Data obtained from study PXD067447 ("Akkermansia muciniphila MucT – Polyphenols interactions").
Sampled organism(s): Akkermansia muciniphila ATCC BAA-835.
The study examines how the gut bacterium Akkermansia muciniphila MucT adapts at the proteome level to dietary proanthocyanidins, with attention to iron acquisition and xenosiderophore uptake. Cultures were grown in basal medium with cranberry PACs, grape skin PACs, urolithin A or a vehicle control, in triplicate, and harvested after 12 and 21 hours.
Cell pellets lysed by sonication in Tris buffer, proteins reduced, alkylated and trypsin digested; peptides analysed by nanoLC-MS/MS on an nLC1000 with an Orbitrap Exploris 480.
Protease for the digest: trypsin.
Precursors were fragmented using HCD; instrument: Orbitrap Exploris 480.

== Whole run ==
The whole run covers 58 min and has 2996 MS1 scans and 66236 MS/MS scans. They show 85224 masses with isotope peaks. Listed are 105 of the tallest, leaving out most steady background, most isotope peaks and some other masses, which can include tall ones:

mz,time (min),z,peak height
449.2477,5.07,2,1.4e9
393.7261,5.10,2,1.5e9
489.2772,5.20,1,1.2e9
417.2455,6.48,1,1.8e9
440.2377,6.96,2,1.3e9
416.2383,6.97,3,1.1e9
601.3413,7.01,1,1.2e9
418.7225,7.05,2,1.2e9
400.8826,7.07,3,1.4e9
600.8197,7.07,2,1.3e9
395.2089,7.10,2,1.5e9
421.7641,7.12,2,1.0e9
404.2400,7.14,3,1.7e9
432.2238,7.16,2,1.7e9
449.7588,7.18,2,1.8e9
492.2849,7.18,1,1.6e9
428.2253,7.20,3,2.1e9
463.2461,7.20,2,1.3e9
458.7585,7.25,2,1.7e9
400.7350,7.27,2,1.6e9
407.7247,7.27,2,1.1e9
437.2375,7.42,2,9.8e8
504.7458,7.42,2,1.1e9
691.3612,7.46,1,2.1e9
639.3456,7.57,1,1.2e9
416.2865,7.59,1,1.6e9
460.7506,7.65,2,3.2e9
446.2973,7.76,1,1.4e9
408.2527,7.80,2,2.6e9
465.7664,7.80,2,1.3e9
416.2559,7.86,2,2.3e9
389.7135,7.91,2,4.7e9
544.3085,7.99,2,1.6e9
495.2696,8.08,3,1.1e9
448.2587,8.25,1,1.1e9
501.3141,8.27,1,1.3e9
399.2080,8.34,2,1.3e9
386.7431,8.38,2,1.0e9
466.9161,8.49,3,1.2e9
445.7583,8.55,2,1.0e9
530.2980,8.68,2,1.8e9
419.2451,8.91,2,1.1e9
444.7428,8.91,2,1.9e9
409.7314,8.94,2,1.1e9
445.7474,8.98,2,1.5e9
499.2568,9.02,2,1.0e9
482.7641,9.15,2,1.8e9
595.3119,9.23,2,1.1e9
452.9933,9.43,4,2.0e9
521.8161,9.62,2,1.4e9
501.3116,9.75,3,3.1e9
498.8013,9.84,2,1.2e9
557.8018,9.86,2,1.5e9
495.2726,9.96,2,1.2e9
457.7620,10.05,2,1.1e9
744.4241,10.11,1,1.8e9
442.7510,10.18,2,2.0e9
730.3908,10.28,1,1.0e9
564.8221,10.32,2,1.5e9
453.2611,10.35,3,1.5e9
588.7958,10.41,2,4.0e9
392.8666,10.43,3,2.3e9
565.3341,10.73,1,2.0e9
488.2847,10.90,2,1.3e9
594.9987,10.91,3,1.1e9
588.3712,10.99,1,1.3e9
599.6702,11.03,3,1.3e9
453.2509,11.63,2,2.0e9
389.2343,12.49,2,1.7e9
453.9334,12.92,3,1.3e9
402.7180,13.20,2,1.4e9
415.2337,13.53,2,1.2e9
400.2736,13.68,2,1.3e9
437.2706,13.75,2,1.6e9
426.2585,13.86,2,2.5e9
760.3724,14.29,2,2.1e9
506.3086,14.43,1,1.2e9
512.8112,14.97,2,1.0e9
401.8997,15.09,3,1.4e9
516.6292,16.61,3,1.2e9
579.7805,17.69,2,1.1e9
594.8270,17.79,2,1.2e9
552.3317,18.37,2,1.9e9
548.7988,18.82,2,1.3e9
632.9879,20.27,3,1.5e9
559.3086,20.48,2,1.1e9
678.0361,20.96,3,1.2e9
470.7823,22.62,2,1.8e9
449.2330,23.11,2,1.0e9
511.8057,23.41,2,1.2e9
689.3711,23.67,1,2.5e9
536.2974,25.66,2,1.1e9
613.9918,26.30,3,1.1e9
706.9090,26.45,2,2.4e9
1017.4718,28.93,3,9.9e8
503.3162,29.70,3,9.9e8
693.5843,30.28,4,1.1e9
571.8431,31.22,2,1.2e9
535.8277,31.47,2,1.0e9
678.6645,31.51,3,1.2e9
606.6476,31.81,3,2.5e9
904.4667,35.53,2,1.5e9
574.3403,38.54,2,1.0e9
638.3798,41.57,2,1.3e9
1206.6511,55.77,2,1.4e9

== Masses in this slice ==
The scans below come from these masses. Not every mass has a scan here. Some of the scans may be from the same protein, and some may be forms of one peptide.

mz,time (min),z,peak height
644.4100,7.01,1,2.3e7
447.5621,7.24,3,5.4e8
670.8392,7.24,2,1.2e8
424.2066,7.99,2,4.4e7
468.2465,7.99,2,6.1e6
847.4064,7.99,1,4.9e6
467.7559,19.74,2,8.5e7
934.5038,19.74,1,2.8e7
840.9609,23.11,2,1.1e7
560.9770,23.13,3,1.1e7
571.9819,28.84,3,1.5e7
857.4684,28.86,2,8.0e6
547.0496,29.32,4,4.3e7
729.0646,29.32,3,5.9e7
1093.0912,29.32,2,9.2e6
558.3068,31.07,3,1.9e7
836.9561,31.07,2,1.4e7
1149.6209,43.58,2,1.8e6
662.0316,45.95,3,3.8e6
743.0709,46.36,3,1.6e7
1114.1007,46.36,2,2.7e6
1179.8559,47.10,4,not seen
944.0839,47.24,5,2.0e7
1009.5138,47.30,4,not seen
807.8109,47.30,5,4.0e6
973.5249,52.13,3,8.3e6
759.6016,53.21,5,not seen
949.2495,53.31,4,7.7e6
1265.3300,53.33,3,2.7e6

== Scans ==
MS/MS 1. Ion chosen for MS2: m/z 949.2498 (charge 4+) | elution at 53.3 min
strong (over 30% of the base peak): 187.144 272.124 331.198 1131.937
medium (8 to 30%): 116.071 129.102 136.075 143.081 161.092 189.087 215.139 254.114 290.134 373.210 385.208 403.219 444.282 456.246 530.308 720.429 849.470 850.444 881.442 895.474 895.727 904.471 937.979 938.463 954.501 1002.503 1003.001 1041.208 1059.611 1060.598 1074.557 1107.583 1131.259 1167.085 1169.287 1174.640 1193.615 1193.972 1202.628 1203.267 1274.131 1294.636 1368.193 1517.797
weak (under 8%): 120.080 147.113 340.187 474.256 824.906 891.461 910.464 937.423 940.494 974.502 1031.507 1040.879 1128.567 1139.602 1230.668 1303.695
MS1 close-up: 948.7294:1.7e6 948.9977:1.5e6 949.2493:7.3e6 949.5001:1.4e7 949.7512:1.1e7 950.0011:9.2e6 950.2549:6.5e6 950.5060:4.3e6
Matched peaks:
147.113 → y1 +K
331.198 → y3 +PS
444.282 → y4 +I
720.429 → y6 +YL
849.470 → y7 +E
1059.611 → y9 +PI
530.308 → y9++
1174.640 → y10 +D
1517.797 → y13 +TLE
1202.628 → y20++
1040.879 → y26+++
1107.583 → y28+++ +SI
1131.259 → y29+++ +A
189.087 → b2 +ST
290.134 → b3 +T
403.219 → b4 +L
474.256 → b5 +A
1368.193 → b24++
129.102 → y1-H2O
1193.615 → y20-H2O++
272.124 → b3-H2O
385.208 → b4-H2O
456.246 → b5-H2O
161.092 → a2
187.144 → internal-TL-CO
215.139 → internal-TL
340.187 → internal-PIE
373.210 → internal-TLAS
120.080 → imm. F
136.075 → imm. Y
1041.208 → y26+++ iso1
Top hit: STTLASIVDFINQDRHDHIITLEDPIEYLIPSK - 90%
Protein: Twitching motility protein (Amuc_0165, B2ULW5)

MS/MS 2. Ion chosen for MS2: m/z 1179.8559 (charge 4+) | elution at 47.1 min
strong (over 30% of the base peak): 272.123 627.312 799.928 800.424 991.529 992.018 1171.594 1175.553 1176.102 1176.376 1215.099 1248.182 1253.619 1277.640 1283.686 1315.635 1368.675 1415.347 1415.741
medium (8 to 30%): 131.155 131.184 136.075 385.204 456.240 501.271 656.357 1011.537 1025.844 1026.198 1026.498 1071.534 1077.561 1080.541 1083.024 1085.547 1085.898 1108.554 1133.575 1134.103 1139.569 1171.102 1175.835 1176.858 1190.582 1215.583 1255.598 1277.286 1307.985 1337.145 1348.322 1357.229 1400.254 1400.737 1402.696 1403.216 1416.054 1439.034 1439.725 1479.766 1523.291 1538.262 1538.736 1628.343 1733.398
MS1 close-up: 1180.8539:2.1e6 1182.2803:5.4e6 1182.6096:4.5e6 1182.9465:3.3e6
Matched peaks:
1253.619 → y10
627.312 → y10++
456.240 → y11+++ +I
1479.766 → y12 +L
991.529 → y16++
1348.322 → y33+++
272.123 → b3-H2O
385.204 → b4-H2O
656.357 → b7-H2O
136.075 → imm. Y
Top hit: STTLASIVDFINQDRHDHIITLEDPIEYLIPSKNC[Propionamide]HVNQR - 35%
Protein: Twitching motility protein (Amuc_0165, B2ULW5), if the peptide is right

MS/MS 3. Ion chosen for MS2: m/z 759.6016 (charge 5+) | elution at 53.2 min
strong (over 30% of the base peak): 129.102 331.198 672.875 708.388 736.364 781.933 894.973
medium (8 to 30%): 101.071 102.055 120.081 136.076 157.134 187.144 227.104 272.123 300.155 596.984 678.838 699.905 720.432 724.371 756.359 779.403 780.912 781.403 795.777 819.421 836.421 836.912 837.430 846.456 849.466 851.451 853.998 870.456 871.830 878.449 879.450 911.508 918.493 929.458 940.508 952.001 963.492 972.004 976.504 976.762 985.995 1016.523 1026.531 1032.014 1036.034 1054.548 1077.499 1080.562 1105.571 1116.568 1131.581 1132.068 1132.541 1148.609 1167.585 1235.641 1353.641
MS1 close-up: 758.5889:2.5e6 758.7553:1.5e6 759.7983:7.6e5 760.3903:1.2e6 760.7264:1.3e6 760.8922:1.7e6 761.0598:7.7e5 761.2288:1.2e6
Same neutral mass as scan 1, at another charge and at about the same time. Recurring here: that scan's y3, y6 and y7.
Matched peaks:
331.198 → y3 +PSK
720.432 → y6 +YLI
849.466 → y7 +E
1148.609 → b11
129.102 → y1-H2O
272.123 → b3-H2O
870.456 → b9-H2O
101.071 → imm. Q
102.055 → imm. E
120.081 → imm. F
136.076 → imm. Y
Top hit: STTLASIVDFINQDRHDHIITLEDPIEYLIPSK - 60%
Protein: Twitching motility protein (Amuc_0165, B2ULW5), if the peptide is right

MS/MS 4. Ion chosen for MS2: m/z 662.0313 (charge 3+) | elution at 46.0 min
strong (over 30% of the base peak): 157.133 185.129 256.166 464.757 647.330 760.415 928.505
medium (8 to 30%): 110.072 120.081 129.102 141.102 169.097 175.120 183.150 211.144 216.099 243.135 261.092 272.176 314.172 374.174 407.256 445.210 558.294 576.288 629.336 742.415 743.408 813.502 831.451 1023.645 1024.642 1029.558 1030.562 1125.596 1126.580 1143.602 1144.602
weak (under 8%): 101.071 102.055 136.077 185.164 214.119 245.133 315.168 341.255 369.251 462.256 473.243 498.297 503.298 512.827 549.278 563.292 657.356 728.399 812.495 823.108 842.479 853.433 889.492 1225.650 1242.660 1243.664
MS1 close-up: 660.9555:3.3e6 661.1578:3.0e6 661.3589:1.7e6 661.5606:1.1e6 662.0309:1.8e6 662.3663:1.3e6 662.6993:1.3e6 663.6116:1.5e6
Matched peaks:
175.120 → y1 +R
462.256 → y3 +C[Propionamide]I
576.288 → y4 +N
647.330 → y5 +A
760.415 → y6 +I
831.451 → y7 +A
928.505 → y8 +P
464.757 → y8++
1029.558 → y9 +T
1143.602 → y10 +N
1242.660 → y11 +V
185.129 → b2 +AL
256.166 → b3 +A
369.251 → b4 +I
498.297 → b5 +E
629.336 → b6 +M
742.415 → b7 +L
1125.596 → y10-H2O
1126.580 → y10-NH3
563.292 → y10-H2O++
1225.650 → y11-NH3
157.133 → a2
341.255 → a4
141.102 → internal-PA-CO
169.097 → internal-PA
214.119 → internal-VN
216.099 → internal-NT
243.135 → internal-IE
245.133 → internal-ML
261.092 → internal-EM
314.172 → internal-AIE
315.168 → internal-VNT
374.174 → internal-IEM
445.210 → internal-AIEM
473.243 → internal-EMLV
102.055 → imm. E
1030.562 → y9 iso1
1144.602 → y10 iso1
1243.664 → y11 iso1
Top hit: ALAIEMLVNTPAIANC[Propionamide]IR - 75%
Protein: Twitching motility protein (Amuc_0165, B2ULW5), if the peptide is right

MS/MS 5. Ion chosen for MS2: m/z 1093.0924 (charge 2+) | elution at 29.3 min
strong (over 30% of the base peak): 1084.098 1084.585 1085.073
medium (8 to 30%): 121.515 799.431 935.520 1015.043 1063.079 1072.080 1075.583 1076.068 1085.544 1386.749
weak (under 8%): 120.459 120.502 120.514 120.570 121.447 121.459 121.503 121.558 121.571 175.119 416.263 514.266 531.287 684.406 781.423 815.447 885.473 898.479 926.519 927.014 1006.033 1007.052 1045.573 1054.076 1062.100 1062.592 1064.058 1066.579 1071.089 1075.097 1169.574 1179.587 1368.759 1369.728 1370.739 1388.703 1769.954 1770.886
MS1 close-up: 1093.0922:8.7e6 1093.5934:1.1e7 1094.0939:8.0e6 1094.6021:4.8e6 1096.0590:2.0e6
Matched peaks:
175.119 → y1 +R
416.263 → y3 +QI
531.287 → y4 +D
815.447 → y6 +QR
1386.749 → y11
935.520 → y15++
684.406 → b6
799.431 → b7 +D
1045.573 → b9 +VF
1370.739 → b12 +PVE
885.473 → b15++ +QRD
1006.033 → b17++ +QI
514.266 → y4-NH3
1369.728 → y11-NH3
926.519 → y15-H2O++
927.014 → y15-NH3++
781.423 → b7-H2O
1084.098 → p-H2O++
1084.585 → p-NH3++
Top hit: TVDRVLDVFPVEQRDQIR - 90%
Protein: Twitching motility protein (Amuc_0165, B2ULW5)

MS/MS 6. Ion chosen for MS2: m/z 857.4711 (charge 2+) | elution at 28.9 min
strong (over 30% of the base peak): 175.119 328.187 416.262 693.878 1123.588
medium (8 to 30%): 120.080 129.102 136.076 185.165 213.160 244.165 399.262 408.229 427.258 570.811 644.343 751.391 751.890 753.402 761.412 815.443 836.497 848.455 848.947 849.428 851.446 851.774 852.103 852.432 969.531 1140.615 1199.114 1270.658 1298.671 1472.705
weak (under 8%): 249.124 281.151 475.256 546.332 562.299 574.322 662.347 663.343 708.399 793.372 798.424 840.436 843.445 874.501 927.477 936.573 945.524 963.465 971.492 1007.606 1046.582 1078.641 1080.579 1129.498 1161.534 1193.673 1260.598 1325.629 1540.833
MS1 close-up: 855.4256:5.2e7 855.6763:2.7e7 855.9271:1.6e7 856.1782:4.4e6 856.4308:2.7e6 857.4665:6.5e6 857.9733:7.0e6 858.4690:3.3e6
Against scan 5, this peptide measures about 471.24 Da lighter. The peaks in common include that scan's y1, y3 and y6. Shifted by that mass: that scan's b6 to 213.160 (b2 here), b7 to 328.187 (b3 here), b9 to 574.322 (b5 here).
Matched peaks:
175.119 → y1 +R
416.262 → y3 +QI
815.443 → y6 +QRD
1140.615 → y9 +PVE
570.811 → y9++
644.343 → y10++ +F
693.878 → y11++ +V
751.391 → y12++ +D
213.160 → b2 +VL
328.187 → b3 +D
427.258 → b4 +V
574.322 → b5 +F
1298.671 → b11
798.424 → y6-NH3
927.477 → y7-NH3
1123.588 → y9-NH3
562.299 → y9-NH3++
1270.658 → y10-NH3
761.412 → b13-H2O++
185.165 → a2
399.262 → a4
546.332 → a5
848.455 → p-H2O++
848.947 → p-NH3++
475.256 → internal-LDVF
120.080 → imm. F
751.890 → y12++ iso1
Top hit: VLDVFPVEQRDQIR - 99%
Protein: Twitching motility protein (Amuc_0165, B2ULW5)
Likely co-fragmented peptide: ASIIEARVEPGTGSSATAIVESGTIR, 3+, precursor 858.13. Ions: y6 662.347, y8 874.501, b9 969.531, y10 1046.582

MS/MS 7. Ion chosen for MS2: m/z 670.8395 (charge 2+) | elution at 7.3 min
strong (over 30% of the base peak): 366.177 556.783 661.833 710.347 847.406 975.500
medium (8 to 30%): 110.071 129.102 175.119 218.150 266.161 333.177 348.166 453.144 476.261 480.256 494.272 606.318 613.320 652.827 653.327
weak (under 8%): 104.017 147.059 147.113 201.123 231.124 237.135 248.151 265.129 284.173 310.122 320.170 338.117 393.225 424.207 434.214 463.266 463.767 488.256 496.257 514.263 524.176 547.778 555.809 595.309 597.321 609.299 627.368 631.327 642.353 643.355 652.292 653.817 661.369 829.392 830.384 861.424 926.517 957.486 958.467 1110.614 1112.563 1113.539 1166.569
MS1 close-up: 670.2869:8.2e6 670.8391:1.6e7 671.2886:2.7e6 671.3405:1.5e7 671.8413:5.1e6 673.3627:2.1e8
Matched peaks:
175.119 → y1 +R
393.225 → y3 +FA
480.256 → y4 +S
609.299 → y5 +E
710.347 → y6 +T
847.406 → y7 +H
424.207 → y7++
975.500 → y8 +K
488.256 → y8++
1112.563 → y9 +H
556.783 → y9++
606.318 → y10++ +V
366.177 → b3 +EVH
494.272 → b4 +K
631.327 → b5 +H
861.424 → b7 +TE
1166.569 → b10 +SFA
829.392 → y7-H2O
830.384 → y7-NH3
957.486 → y8-H2O
958.467 → y8-NH3
547.778 → y9-H2O++
348.166 → b3-H2O
476.261 → b4-H2O
613.320 → b5-H2O
201.123 → a2
661.833 → p-H2O++
237.135 → internal-VH
266.161 → internal-HK
110.071 → imm. H
Top hit: EVHKHTESFAR - 99%
Protein: Twitching motility protein (Amuc_0165, B2ULW5)

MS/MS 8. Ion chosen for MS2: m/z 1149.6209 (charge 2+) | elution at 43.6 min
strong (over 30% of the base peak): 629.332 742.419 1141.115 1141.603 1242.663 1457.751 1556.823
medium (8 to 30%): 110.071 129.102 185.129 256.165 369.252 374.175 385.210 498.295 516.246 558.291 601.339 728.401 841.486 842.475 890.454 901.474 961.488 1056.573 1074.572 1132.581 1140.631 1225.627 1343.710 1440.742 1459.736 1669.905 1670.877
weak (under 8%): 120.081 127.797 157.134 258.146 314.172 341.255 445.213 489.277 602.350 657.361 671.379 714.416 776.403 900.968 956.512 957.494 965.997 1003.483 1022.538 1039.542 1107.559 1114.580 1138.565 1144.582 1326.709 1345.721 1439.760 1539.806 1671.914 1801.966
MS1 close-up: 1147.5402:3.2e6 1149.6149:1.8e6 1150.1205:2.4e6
Matched peaks:
489.277 → y4
776.403 → y6 +C[Propionamide]I
890.454 → y7 +N
961.488 → y8 +A
1074.572 → y9 +I
1242.663 → y11 +PA
1343.710 → y12 +T
1457.751 → y13 +N
1556.823 → y14 +V
1669.905 → y15 +L
900.968 → y16++ +M
185.129 → b2 +AL
256.165 → b3 +A
369.252 → b4 +I
498.295 → b5 +E
629.332 → b6 +M
742.419 → b7 +L
841.486 → b8 +V
1056.573 → b10 +NT
129.102 → y1-H2O
1225.627 → y11-NH3
1440.742 → y13-NH3
1539.806 → y14-NH3
1039.542 → b10-NH3
157.134 → a2
341.255 → a4
601.339 → a6
1141.115 → p-NH3++
314.172 → internal-AIE
374.175 → internal-IEM
445.213 → internal-AIEM
901.474 → y16++ iso1
Top hit: ALAIEMLVNTPAIANC[Propionamide]IREGK - 70%
Protein: Twitching motility protein (Amuc_0165, B2ULW5), if the peptide is right

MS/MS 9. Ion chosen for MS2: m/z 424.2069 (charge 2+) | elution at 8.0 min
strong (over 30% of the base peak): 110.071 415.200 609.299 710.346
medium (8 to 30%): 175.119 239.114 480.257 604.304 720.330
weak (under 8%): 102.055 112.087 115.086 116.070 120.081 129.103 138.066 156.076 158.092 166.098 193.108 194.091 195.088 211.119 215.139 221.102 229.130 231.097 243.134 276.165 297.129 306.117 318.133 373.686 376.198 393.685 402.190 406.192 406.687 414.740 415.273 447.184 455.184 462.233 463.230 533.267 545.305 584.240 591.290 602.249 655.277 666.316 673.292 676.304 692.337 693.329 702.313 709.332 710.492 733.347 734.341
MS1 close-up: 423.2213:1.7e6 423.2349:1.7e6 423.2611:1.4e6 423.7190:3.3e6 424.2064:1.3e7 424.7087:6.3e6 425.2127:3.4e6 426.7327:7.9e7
Against scan 7, this peptide measures about 493.27 Da lighter. The peaks in common include scan 7's y1, y4, y5 and y6. Moved by the same mass: scan 7's b10 to 673.292 (b6 here).
Matched peaks:
175.119 → y1 +R
480.257 → y4 +SFA
609.299 → y5 +E
710.346 → y6 +T
239.114 → b2 +HT
455.184 → b4 +ES
673.292 → b6 +FA
158.092 → y1-NH3
229.130 → y2-NH3
376.198 → y3-NH3
463.230 → y4-NH3
591.290 → y5-H2O
692.337 → y6-H2O
221.102 → b2-H2O
584.240 → b5-H2O
655.277 → b6-H2O
211.119 → a2
415.200 → p-H2O++
231.097 → internal-TE
102.055 → imm. E
110.071 → imm. H
112.087 → imm. R-NH3
120.081 → imm. F
Top hit: HTESFAR - 99%
Protein: Twitching motility protein (Amuc_0165, B2ULW5)

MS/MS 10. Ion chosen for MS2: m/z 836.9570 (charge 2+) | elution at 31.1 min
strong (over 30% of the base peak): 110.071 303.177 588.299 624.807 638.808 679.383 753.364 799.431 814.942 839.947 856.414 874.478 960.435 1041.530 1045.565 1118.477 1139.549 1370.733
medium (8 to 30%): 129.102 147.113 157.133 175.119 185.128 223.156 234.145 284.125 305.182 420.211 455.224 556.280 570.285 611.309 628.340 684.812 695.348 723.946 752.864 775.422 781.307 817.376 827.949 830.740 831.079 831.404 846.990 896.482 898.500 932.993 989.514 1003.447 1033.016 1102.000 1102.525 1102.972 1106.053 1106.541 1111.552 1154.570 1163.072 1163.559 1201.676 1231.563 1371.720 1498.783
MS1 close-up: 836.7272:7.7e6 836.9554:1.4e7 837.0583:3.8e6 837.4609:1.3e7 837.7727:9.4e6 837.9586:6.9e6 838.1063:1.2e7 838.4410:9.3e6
Compared with scan 5, this peptide measures about 512.27 Da lighter. Recurring here: that scan's b7, b9, b12 and y1. Moved by the same mass, divided by the ion's charge: that scan's y6 to 303.177 (y2 here), y11 to 874.478 (y7 here), y15++ to 679.383 (y11++ here).
Matched peaks:
175.119 → y1 +R
303.177 → y2 +Q
628.340 → y5 +PVE
874.478 → y7 +VF
989.514 → y8 +D
679.383 → y11++ +RVL
799.431 → b7
898.500 → b8 +V
1045.565 → b9 +F
1370.733 → b12 +PVE
1498.783 → b13 +Q
611.309 → y5-NH3
455.224 → b4-NH3
827.949 → p-H2O++
Top hit: TVDRVLDVFPVEQR - 99%
Protein: Twitching motility protein (Amuc_0165, B2ULW5)
Likely co-fragmented peptide: LDESRAPSPWHIDWNDPADASK, 3+, precursor 836.39. Ions: y1 147.113, y2 234.145, y3 305.182, y4 420.211, y6 588.299, b8 856.414, y9 1003.447, y10 1118.477, b10 1139.549, y11 1231.563

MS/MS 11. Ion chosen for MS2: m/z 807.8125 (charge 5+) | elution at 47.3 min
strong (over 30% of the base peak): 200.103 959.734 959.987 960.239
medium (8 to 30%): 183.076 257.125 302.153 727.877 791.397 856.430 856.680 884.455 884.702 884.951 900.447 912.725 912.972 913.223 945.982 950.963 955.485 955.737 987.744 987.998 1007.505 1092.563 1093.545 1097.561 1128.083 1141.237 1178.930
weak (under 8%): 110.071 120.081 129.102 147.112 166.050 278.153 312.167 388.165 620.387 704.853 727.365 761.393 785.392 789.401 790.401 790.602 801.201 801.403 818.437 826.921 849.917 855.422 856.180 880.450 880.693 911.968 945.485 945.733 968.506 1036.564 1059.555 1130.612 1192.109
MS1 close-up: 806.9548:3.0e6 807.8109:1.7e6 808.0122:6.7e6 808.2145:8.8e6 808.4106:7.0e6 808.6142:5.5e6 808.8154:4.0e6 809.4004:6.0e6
Matched peaks:
147.112 → y1 +K
278.153 → y2 +M
620.387 → y5 +KTI
727.877 → y12++
785.392 → y13++ +D
849.917 → y14++ +E
900.447 → y15++ +T
950.963 → y16++ +T
1007.505 → y17++ +I
1092.563 → y19++ +GL
1128.083 → y20++ +A
1192.109 → y21++ +Q
1097.561 → y29+++
1141.237 → y30+++ +M
1178.930 → y31+++ +L
200.103 → b2 +AQ
257.125 → b3 +G
388.165 → b4 +M
826.921 → b15++
129.102 → y1-H2O
183.076 → b2-NH3
727.365 → b7-H2O
945.982 → b18-H2O++
1059.555 → b20-NH3++
302.153 → internal-GMI
110.071 → imm. H
120.081 → imm. F
Top hit: AQGMILMDDSLRALHQAGLITTEDCIFRAEDKTIMK - 99%
Protein: Twitching motility protein (Amuc_0165, B2ULW5)

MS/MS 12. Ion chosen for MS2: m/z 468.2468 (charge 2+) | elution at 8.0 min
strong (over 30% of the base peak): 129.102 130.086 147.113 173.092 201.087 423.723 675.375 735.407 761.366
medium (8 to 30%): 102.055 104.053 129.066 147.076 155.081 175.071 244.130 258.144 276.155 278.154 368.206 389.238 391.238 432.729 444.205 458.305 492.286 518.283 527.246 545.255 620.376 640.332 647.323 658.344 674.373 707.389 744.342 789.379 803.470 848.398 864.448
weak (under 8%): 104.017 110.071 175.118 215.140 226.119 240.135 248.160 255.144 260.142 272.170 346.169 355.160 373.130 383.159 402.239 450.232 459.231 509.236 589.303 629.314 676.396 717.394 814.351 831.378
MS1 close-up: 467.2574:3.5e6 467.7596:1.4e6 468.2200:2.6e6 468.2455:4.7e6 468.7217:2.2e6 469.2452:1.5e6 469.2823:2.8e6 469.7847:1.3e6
Compared with scan 11, the neutral mass is about 3099.55 Da lighter. Recurring here: scan 11's y1, y2 and y5.
Matched peaks:
147.113 → y1 +K
278.154 → y2 +M
391.238 → y3 +I
492.286 → y4 +T
620.376 → y5 +K
735.407 → y6 +D
368.206 → y6++
864.448 → y7 +E
432.729 → y7++
201.087 → b2 +AE
444.205 → b4 +DK
545.255 → b5 +T
658.344 → b6 +I
789.379 → b7 +M
129.102 → y1-H2O
130.086 → y1-NH3
260.142 → y2-H2O
717.394 → y6-H2O
423.723 → y7-H2O++
527.246 → b5-H2O
640.332 → b6-H2O
173.092 → a2
215.140 → internal-TI
244.130 → internal-DK
102.055 → imm. E
104.053 → imm. M
Top hit: AEDKTIMK - 99%
Protein: Twitching motility protein (Amuc_0165, B2ULW5)
Likely co-fragmented peptide: SSNEELEK, 2+, precursor 468.22. Ions: b2 175.071, y2 276.155, y3 389.238, y4 518.283, y5 647.323, y6 761.366, y7 848.398

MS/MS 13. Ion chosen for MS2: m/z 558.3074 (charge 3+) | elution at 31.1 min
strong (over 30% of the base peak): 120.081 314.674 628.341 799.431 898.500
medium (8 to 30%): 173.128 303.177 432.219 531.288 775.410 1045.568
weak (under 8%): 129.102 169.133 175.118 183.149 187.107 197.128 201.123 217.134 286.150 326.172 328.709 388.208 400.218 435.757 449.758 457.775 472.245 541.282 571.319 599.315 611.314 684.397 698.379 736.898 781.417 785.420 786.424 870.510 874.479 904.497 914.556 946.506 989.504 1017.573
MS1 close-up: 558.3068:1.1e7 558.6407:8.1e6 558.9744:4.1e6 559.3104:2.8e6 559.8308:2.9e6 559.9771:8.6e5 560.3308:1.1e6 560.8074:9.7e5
Same neutral mass as scan 10, in a different charge state and at about the same time. Recurring here: scan 10's b7, b8, b9, y1, y2, y5, y7 and y8.
Matched peaks:
175.118 → y1 +R
303.177 → y2 +Q
432.219 → y3 +E
531.288 → y4 +V
628.341 → y5 +P
314.674 → y5++
775.410 → y6 +F
388.208 → y6++
874.479 → y7 +V
989.504 → y8 +D
736.898 → y12++
786.424 → y13++ +V
201.123 → b2 +TV
571.319 → b5 +DRV
684.397 → b6 +L
799.431 → b7 +D
400.218 → b7++
898.500 → b8 +V
449.758 → b8++
1045.568 → b9 +F
286.150 → y2-NH3
611.314 → y5-NH3
781.417 → b7-H2O
173.128 → a2
1017.573 → a9
169.133 → internal-PV-CO
197.128 → internal-PV
326.172 → internal-PVE
120.081 → imm. F
Top hit: TVDRVLDVFPVEQR - 99%
Protein: Twitching motility protein (Amuc_0165, B2ULW5)

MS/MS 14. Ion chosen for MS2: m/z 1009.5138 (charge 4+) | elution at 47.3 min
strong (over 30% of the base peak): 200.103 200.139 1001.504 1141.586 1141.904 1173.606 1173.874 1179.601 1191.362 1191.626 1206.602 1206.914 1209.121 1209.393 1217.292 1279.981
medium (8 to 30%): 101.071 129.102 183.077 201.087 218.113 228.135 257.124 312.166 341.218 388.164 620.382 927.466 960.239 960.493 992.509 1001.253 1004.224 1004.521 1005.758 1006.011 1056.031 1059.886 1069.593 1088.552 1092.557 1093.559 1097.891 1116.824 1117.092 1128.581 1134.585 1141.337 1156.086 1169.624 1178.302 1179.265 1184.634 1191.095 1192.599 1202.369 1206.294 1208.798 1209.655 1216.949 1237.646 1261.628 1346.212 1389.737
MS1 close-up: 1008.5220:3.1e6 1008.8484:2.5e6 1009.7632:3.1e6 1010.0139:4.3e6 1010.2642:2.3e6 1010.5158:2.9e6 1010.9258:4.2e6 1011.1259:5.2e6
The same neutral mass as scan 11, at another charge and at about the same time. Shared peaks include that scan's b2, b3, b4, y5 and y19++.
Matched peaks:
620.382 → y5
1092.557 → y19++
200.103 → b2 +AQ
257.124 → b3 +G
388.164 → b4 +M
129.102 → y1-H2O
183.077 → b2-NH3
101.071 → imm. Q
Top hit: AQGMILMDDSLRALHQAGLITTEDCIFRAEDKTIMK - 60%
Protein: Twitching motility protein (Amuc_0165, B2ULW5), if the peptide is right

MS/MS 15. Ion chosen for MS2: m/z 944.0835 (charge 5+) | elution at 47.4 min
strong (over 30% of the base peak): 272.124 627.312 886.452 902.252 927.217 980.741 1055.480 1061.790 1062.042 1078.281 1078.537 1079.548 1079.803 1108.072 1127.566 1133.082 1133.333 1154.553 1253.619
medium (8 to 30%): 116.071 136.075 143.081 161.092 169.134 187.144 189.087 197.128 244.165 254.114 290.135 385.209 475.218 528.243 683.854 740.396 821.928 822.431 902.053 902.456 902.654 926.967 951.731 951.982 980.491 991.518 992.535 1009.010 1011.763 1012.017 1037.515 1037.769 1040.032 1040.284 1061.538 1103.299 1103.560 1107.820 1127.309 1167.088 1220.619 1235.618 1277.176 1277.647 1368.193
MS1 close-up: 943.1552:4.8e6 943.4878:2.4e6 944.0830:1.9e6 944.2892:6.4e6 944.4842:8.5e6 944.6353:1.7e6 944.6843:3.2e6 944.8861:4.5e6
Matched peaks:
1253.619 → y10
627.312 → y10++
683.854 → y11++ +I
740.396 → y12++ +L
821.928 → y13++ +Y
886.452 → y14++ +E
991.518 → y16++ +PI
1220.619 → y20++
189.087 → b2 +ST
290.135 → b3 +T
1368.193 → b24++
1235.618 → y10-H2O
1040.032 → y17-H2O++
272.124 → b3-H2O
385.209 → b4-H2O
822.431 → b15-H2O++
161.092 → a2
136.075 → imm. Y
Top hit: STTLASIVDFINQDRHDHIITLEDPIEYLIPSKNC[Propionamide]HVNQR - 35%
Protein: Twitching motility protein (Amuc_0165, B2ULW5), if the peptide is right

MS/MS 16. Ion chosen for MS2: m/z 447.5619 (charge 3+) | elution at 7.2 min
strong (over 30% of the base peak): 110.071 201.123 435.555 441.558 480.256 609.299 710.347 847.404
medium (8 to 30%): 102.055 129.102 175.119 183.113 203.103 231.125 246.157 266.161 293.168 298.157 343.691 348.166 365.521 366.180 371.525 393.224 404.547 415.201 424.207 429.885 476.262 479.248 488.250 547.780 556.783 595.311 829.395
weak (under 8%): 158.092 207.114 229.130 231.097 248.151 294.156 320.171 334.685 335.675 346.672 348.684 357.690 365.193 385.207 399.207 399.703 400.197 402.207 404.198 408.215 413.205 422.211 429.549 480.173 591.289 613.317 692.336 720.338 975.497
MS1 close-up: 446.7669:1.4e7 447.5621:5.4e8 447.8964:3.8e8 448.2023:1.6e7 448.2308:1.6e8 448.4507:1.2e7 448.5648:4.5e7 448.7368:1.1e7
The same neutral mass as scan 7, in a different charge state and at about the same time. Shared peaks include that scan's y4, y5, y6, y7, y7++, y8, y8++ and y9++.
Matched peaks:
175.119 → y1 +R
246.157 → y2 +A
393.224 → y3 +F
480.256 → y4 +S
609.299 → y5 +E
710.347 → y6 +T
847.404 → y7 +H
424.207 → y7++
975.497 → y8 +K
488.250 → y8++
556.783 → y9++ +H
371.525 → y9+++
404.547 → y10+++ +V
366.180 → b3 +EVH
158.092 → y1-NH3
229.130 → y2-NH3
591.289 → y5-H2O
692.336 → y6-H2O
346.672 → y6-H2O++
829.395 → y7-H2O
415.201 → y7-H2O++
479.248 → y8-H2O++
547.780 → y9-H2O++
348.166 → b3-H2O
476.262 → b4-H2O
613.317 → b5-H2O
357.690 → b6-H2O++
422.211 → b7-H2O++
102.055 → a1
201.123 → a2
441.558 → p-H2O+++
203.103 → internal-TE-CO
231.097 → internal-TE
266.161 → internal-HK
110.071 → imm. H
Top hit: EVHKHTESFAR - 99%
Protein: Twitching motility protein (Amuc_0165, B2ULW5)

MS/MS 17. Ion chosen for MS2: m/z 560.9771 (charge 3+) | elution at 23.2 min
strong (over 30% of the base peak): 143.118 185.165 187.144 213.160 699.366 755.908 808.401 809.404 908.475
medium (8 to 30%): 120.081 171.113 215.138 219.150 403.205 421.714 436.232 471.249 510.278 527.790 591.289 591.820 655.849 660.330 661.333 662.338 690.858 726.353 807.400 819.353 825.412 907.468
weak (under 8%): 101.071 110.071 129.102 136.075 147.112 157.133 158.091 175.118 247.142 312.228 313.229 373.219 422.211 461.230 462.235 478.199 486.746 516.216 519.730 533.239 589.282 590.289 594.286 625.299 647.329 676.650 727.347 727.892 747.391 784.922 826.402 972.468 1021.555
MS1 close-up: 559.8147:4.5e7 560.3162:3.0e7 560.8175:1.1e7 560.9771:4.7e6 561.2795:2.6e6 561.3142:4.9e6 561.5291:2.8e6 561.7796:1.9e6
Matched peaks:
175.118 → y1 +R
403.205 → y4 +GNG
421.714 → y8++
471.249 → y9++ +V
527.790 → y10++ +L
591.820 → y11++ +Q
655.849 → y12++ +Q
699.366 → y13++ +S
755.908 → y14++ +I
171.113 → b2 +GI
158.091 → y1-NH3
690.858 → y13-NH3++
747.391 → y14-NH3++
143.118 → a2
101.071 → imm. Q
Top hit: GIISQQLVPRADGNGR - 99%
Protein: Twitching motility protein (Amuc_0165, B2ULW5)

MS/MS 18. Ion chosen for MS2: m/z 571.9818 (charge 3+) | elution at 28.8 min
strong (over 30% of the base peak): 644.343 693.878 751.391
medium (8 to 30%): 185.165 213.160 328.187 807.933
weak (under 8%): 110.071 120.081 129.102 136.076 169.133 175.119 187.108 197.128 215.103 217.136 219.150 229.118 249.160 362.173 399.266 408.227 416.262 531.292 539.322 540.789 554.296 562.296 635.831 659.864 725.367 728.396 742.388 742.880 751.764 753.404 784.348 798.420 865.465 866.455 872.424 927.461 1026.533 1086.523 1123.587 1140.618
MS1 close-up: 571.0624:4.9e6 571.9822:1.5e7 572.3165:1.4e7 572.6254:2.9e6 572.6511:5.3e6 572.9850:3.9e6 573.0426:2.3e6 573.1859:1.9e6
Same neutral mass as scan 6, at another charge and at about the same time. Recurring here: scan 6's b2, b3, y1, y3, y9, y10++, y11++ and y12++.
Matched peaks:
175.119 → y1 +R
416.262 → y3 +QI
531.292 → y4 +D
408.227 → y6++ +QR
1140.618 → y9 +PVE
644.343 → y10++ +F
693.878 → y11++ +V
751.391 → y12++ +D
807.933 → y13++ +L
213.160 → b2 +VL
328.187 → b3 +D
798.420 → y6-NH3
927.461 → y7-NH3
1026.533 → y8-NH3
1123.587 → y9-NH3
562.296 → y9-NH3++
635.831 → y10-NH3++
742.388 → y12-H2O++
742.880 → y12-NH3++
185.165 → a2
169.133 → internal-PV-CO
187.108 → internal-DV-CO
197.128 → internal-PV
215.103 → internal-DV
229.118 → internal-LD
362.173 → internal-DVF
120.081 → imm. F
Top hit: VLDVFPVEQRDQIR - 99%
Protein: Twitching motility protein (Amuc_0165, B2ULW5)

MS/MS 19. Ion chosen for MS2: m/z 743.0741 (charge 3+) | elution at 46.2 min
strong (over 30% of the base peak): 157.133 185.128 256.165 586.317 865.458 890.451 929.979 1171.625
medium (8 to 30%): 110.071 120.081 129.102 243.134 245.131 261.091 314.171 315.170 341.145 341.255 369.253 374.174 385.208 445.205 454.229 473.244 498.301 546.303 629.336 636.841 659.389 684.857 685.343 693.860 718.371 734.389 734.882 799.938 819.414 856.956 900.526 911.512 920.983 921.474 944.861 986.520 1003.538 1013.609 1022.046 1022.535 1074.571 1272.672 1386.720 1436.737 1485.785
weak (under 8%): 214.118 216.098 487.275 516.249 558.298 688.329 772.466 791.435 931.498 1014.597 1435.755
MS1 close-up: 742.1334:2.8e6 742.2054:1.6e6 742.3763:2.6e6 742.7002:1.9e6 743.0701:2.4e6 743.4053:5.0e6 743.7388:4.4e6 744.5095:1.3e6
Matched peaks:
819.414 → y7
890.451 → y8 +A
1003.538 → y9 +I
1074.571 → y10 +A
1171.625 → y11 +P
586.317 → y11++
1272.672 → y12 +T
636.841 → y12++
1386.720 → y13 +N
693.860 → y13++
1485.785 → y14 +V
799.938 → y15++ +L
865.458 → y16++ +M
929.979 → y17++ +E
986.520 → y18++ +I
1022.046 → y19++ +A
185.128 → b2 +AL
256.165 → b3 +A
369.253 → b4 +I
629.336 → b6 +EM
129.102 → y1-H2O
315.170 → y3-H2O
684.857 → y13-H2O++
685.343 → y13-NH3++
734.389 → y14-H2O++
734.882 → y14-NH3++
920.983 → y17-H2O++
921.474 → y17-NH3++
157.133 → a2
341.255 → a4
214.118 → internal-VN
216.098 → internal-NT
243.134 → internal-IE
245.131 → internal-ML
261.091 → internal-EM
314.171 → internal-AIE
374.174 → internal-IEM
473.244 → internal-EMLV
Top hit: ALAIEMLVNTPAIANCIREGK - 99%
Protein: Twitching motility protein (Amuc_0165, B2ULW5)

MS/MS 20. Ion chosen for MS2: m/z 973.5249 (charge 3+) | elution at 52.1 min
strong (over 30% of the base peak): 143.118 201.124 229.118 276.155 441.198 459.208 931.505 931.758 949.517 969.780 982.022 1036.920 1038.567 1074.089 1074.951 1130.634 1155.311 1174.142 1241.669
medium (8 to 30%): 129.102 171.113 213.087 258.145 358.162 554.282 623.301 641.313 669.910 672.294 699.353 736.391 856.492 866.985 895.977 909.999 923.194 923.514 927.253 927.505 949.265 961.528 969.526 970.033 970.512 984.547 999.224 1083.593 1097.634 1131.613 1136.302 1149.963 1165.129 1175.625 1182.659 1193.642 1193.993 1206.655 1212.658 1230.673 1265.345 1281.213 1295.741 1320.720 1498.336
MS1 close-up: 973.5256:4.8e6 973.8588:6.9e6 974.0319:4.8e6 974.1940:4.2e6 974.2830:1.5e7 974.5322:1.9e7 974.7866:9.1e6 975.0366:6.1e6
Matched peaks:
699.353 → y7
970.512 → y10 +GTL
1083.593 → y11 +L
1182.659 → y12 +V
1295.741 → y13 +L
895.977 → y18++
931.505 → y19++ +A
982.022 → y20++ +T
1038.567 → y21++ +L
1074.089 → y22++ +A
1130.634 → y23++ +L
1174.142 → y24++ +S
1230.673 → y25++ +I
1281.213 → y26++ +T
229.118 → b2 +DL
358.162 → b3 +E
459.208 → b4 +T
1165.129 → y24-H2O++
441.198 → b4-H2O
554.282 → b5-H2O
641.313 → b6-H2O
201.124 → a2
143.118 → internal-LG-CO
171.113 → internal-LG
Top hit: DLETISLALTAAETGHLVLGTLHTGSAAR - 99%
Protein: Twitching motility protein (Amuc_0165, B2ULW5)

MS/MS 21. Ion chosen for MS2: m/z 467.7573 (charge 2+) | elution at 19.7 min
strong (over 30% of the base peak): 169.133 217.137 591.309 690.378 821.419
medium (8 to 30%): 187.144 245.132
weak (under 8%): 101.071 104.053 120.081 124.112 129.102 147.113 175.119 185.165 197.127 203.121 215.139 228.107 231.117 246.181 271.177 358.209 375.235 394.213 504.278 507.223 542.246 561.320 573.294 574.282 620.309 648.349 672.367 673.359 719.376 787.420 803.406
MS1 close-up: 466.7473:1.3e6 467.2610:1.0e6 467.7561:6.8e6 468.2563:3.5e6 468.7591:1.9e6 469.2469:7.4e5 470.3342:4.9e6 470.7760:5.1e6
Matched peaks:
175.119 → y1 +R
375.235 → y3 +SL
504.278 → y4 +E
591.309 → y5 +S
690.378 → y6 +V
821.419 → y7 +M
245.132 → b2 +IM
271.177 → y2-NH3
358.209 → y3-NH3
573.294 → y5-H2O
574.282 → y5-NH3
672.367 → y6-H2O
803.406 → y7-H2O
217.137 → a2
203.121 → internal-MV-CO
231.117 → internal-MV
104.053 → imm. M
Top hit: IMVSESLR - 98%
Protein: Twitching motility protein (Amuc_0165, B2ULW5)

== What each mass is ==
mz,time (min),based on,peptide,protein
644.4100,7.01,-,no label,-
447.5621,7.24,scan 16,EVHKHTESFAR,Twitching motility protein (B2ULW5)
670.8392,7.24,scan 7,EVHKHTESFAR,Twitching motility protein (B2ULW5)
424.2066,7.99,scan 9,HTESFAR,Twitching motility protein (B2ULW5)
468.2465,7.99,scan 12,AEDKTIMK,Twitching motility protein (B2ULW5)
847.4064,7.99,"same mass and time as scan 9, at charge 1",HTESFAR,Twitching motility protein (B2ULW5)
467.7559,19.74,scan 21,IMVSESLR,Twitching motility protein (B2ULW5)
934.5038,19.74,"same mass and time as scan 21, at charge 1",IMVSESLR,Twitching motility protein (B2ULW5)
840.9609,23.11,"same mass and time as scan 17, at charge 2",GIISQQLVPRADGNGR,Twitching motility protein (B2ULW5)
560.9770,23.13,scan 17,GIISQQLVPRADGNGR,Twitching motility protein (B2ULW5)
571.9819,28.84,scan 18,VLDVFPVEQRDQIR,Twitching motility protein (B2ULW5)
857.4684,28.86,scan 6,VLDVFPVEQRDQIR,Twitching motility protein (B2ULW5)
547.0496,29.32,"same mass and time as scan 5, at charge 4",TVDRVLDVFPVEQRDQIR,Twitching motility protein (B2ULW5)
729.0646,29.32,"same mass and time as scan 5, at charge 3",TVDRVLDVFPVEQRDQIR,Twitching motility protein (B2ULW5)
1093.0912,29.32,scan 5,TVDRVLDVFPVEQRDQIR,Twitching motility protein (B2ULW5)
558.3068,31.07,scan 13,TVDRVLDVFPVEQR,Twitching motility protein (B2ULW5)
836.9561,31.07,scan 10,TVDRVLDVFPVEQR,Twitching motility protein (B2ULW5)
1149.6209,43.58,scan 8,ALAIEMLVNTPAIANC[Propionamide]IREGK (uncertain),"Twitching motility protein (B2ULW5), if the peptide is right"
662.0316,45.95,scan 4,ALAIEMLVNTPAIANC[Propionamide]IR (uncertain),"Twitching motility protein (B2ULW5), if the peptide is right"
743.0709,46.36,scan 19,ALAIEMLVNTPAIANCIREGK,Twitching motility protein (B2ULW5)
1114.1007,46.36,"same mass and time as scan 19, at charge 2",ALAIEMLVNTPAIANCIREGK,Twitching motility protein (B2ULW5)
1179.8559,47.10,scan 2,STTLASIVDFINQDRHDHIITLEDPIEYLIPSKNC[Propionamide]HVNQR (only a guess),"Twitching motility protein (B2ULW5), if the peptide is right"
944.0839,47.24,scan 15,STTLASIVDFINQDRHDHIITLEDPIEYLIPSKNC[Propionamide]HVNQR (only a guess),"Twitching motility protein (B2ULW5), if the peptide is right"
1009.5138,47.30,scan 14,AQGMILMDDSLRALHQAGLITTEDCIFRAEDKTIMK (uncertain),"Twitching motility protein (B2ULW5), if the peptide is right"
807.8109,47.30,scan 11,AQGMILMDDSLRALHQAGLITTEDCIFRAEDKTIMK,Twitching motility protein (B2ULW5)
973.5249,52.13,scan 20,DLETISLALTAAETGHLVLGTLHTGSAAR,Twitching motility protein (B2ULW5)
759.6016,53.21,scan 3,STTLASIVDFINQDRHDHIITLEDPIEYLIPSK (uncertain),"Twitching motility protein (B2ULW5), if the peptide is right"
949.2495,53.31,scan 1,STTLASIVDFINQDRHDHIITLEDPIEYLIPSK,Twitching motility protein (B2ULW5)
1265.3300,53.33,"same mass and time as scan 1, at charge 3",STTLASIVDFINQDRHDHIITLEDPIEYLIPSK,Twitching motility protein (B2ULW5)

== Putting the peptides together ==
- Scans 1, 5, 6, 7, 9, 10, 11, 12, 13, 16, 17, 18, 19, 20 and 21: 12 peptides of Twitching motility protein (Amuc_0165, B2ULW5). These scans cover residues 145-177, 185-195, 215-306 and 319-354 of its 360 residues. Scans 2, 3, 4, 8, 14 and 15 may belong here too.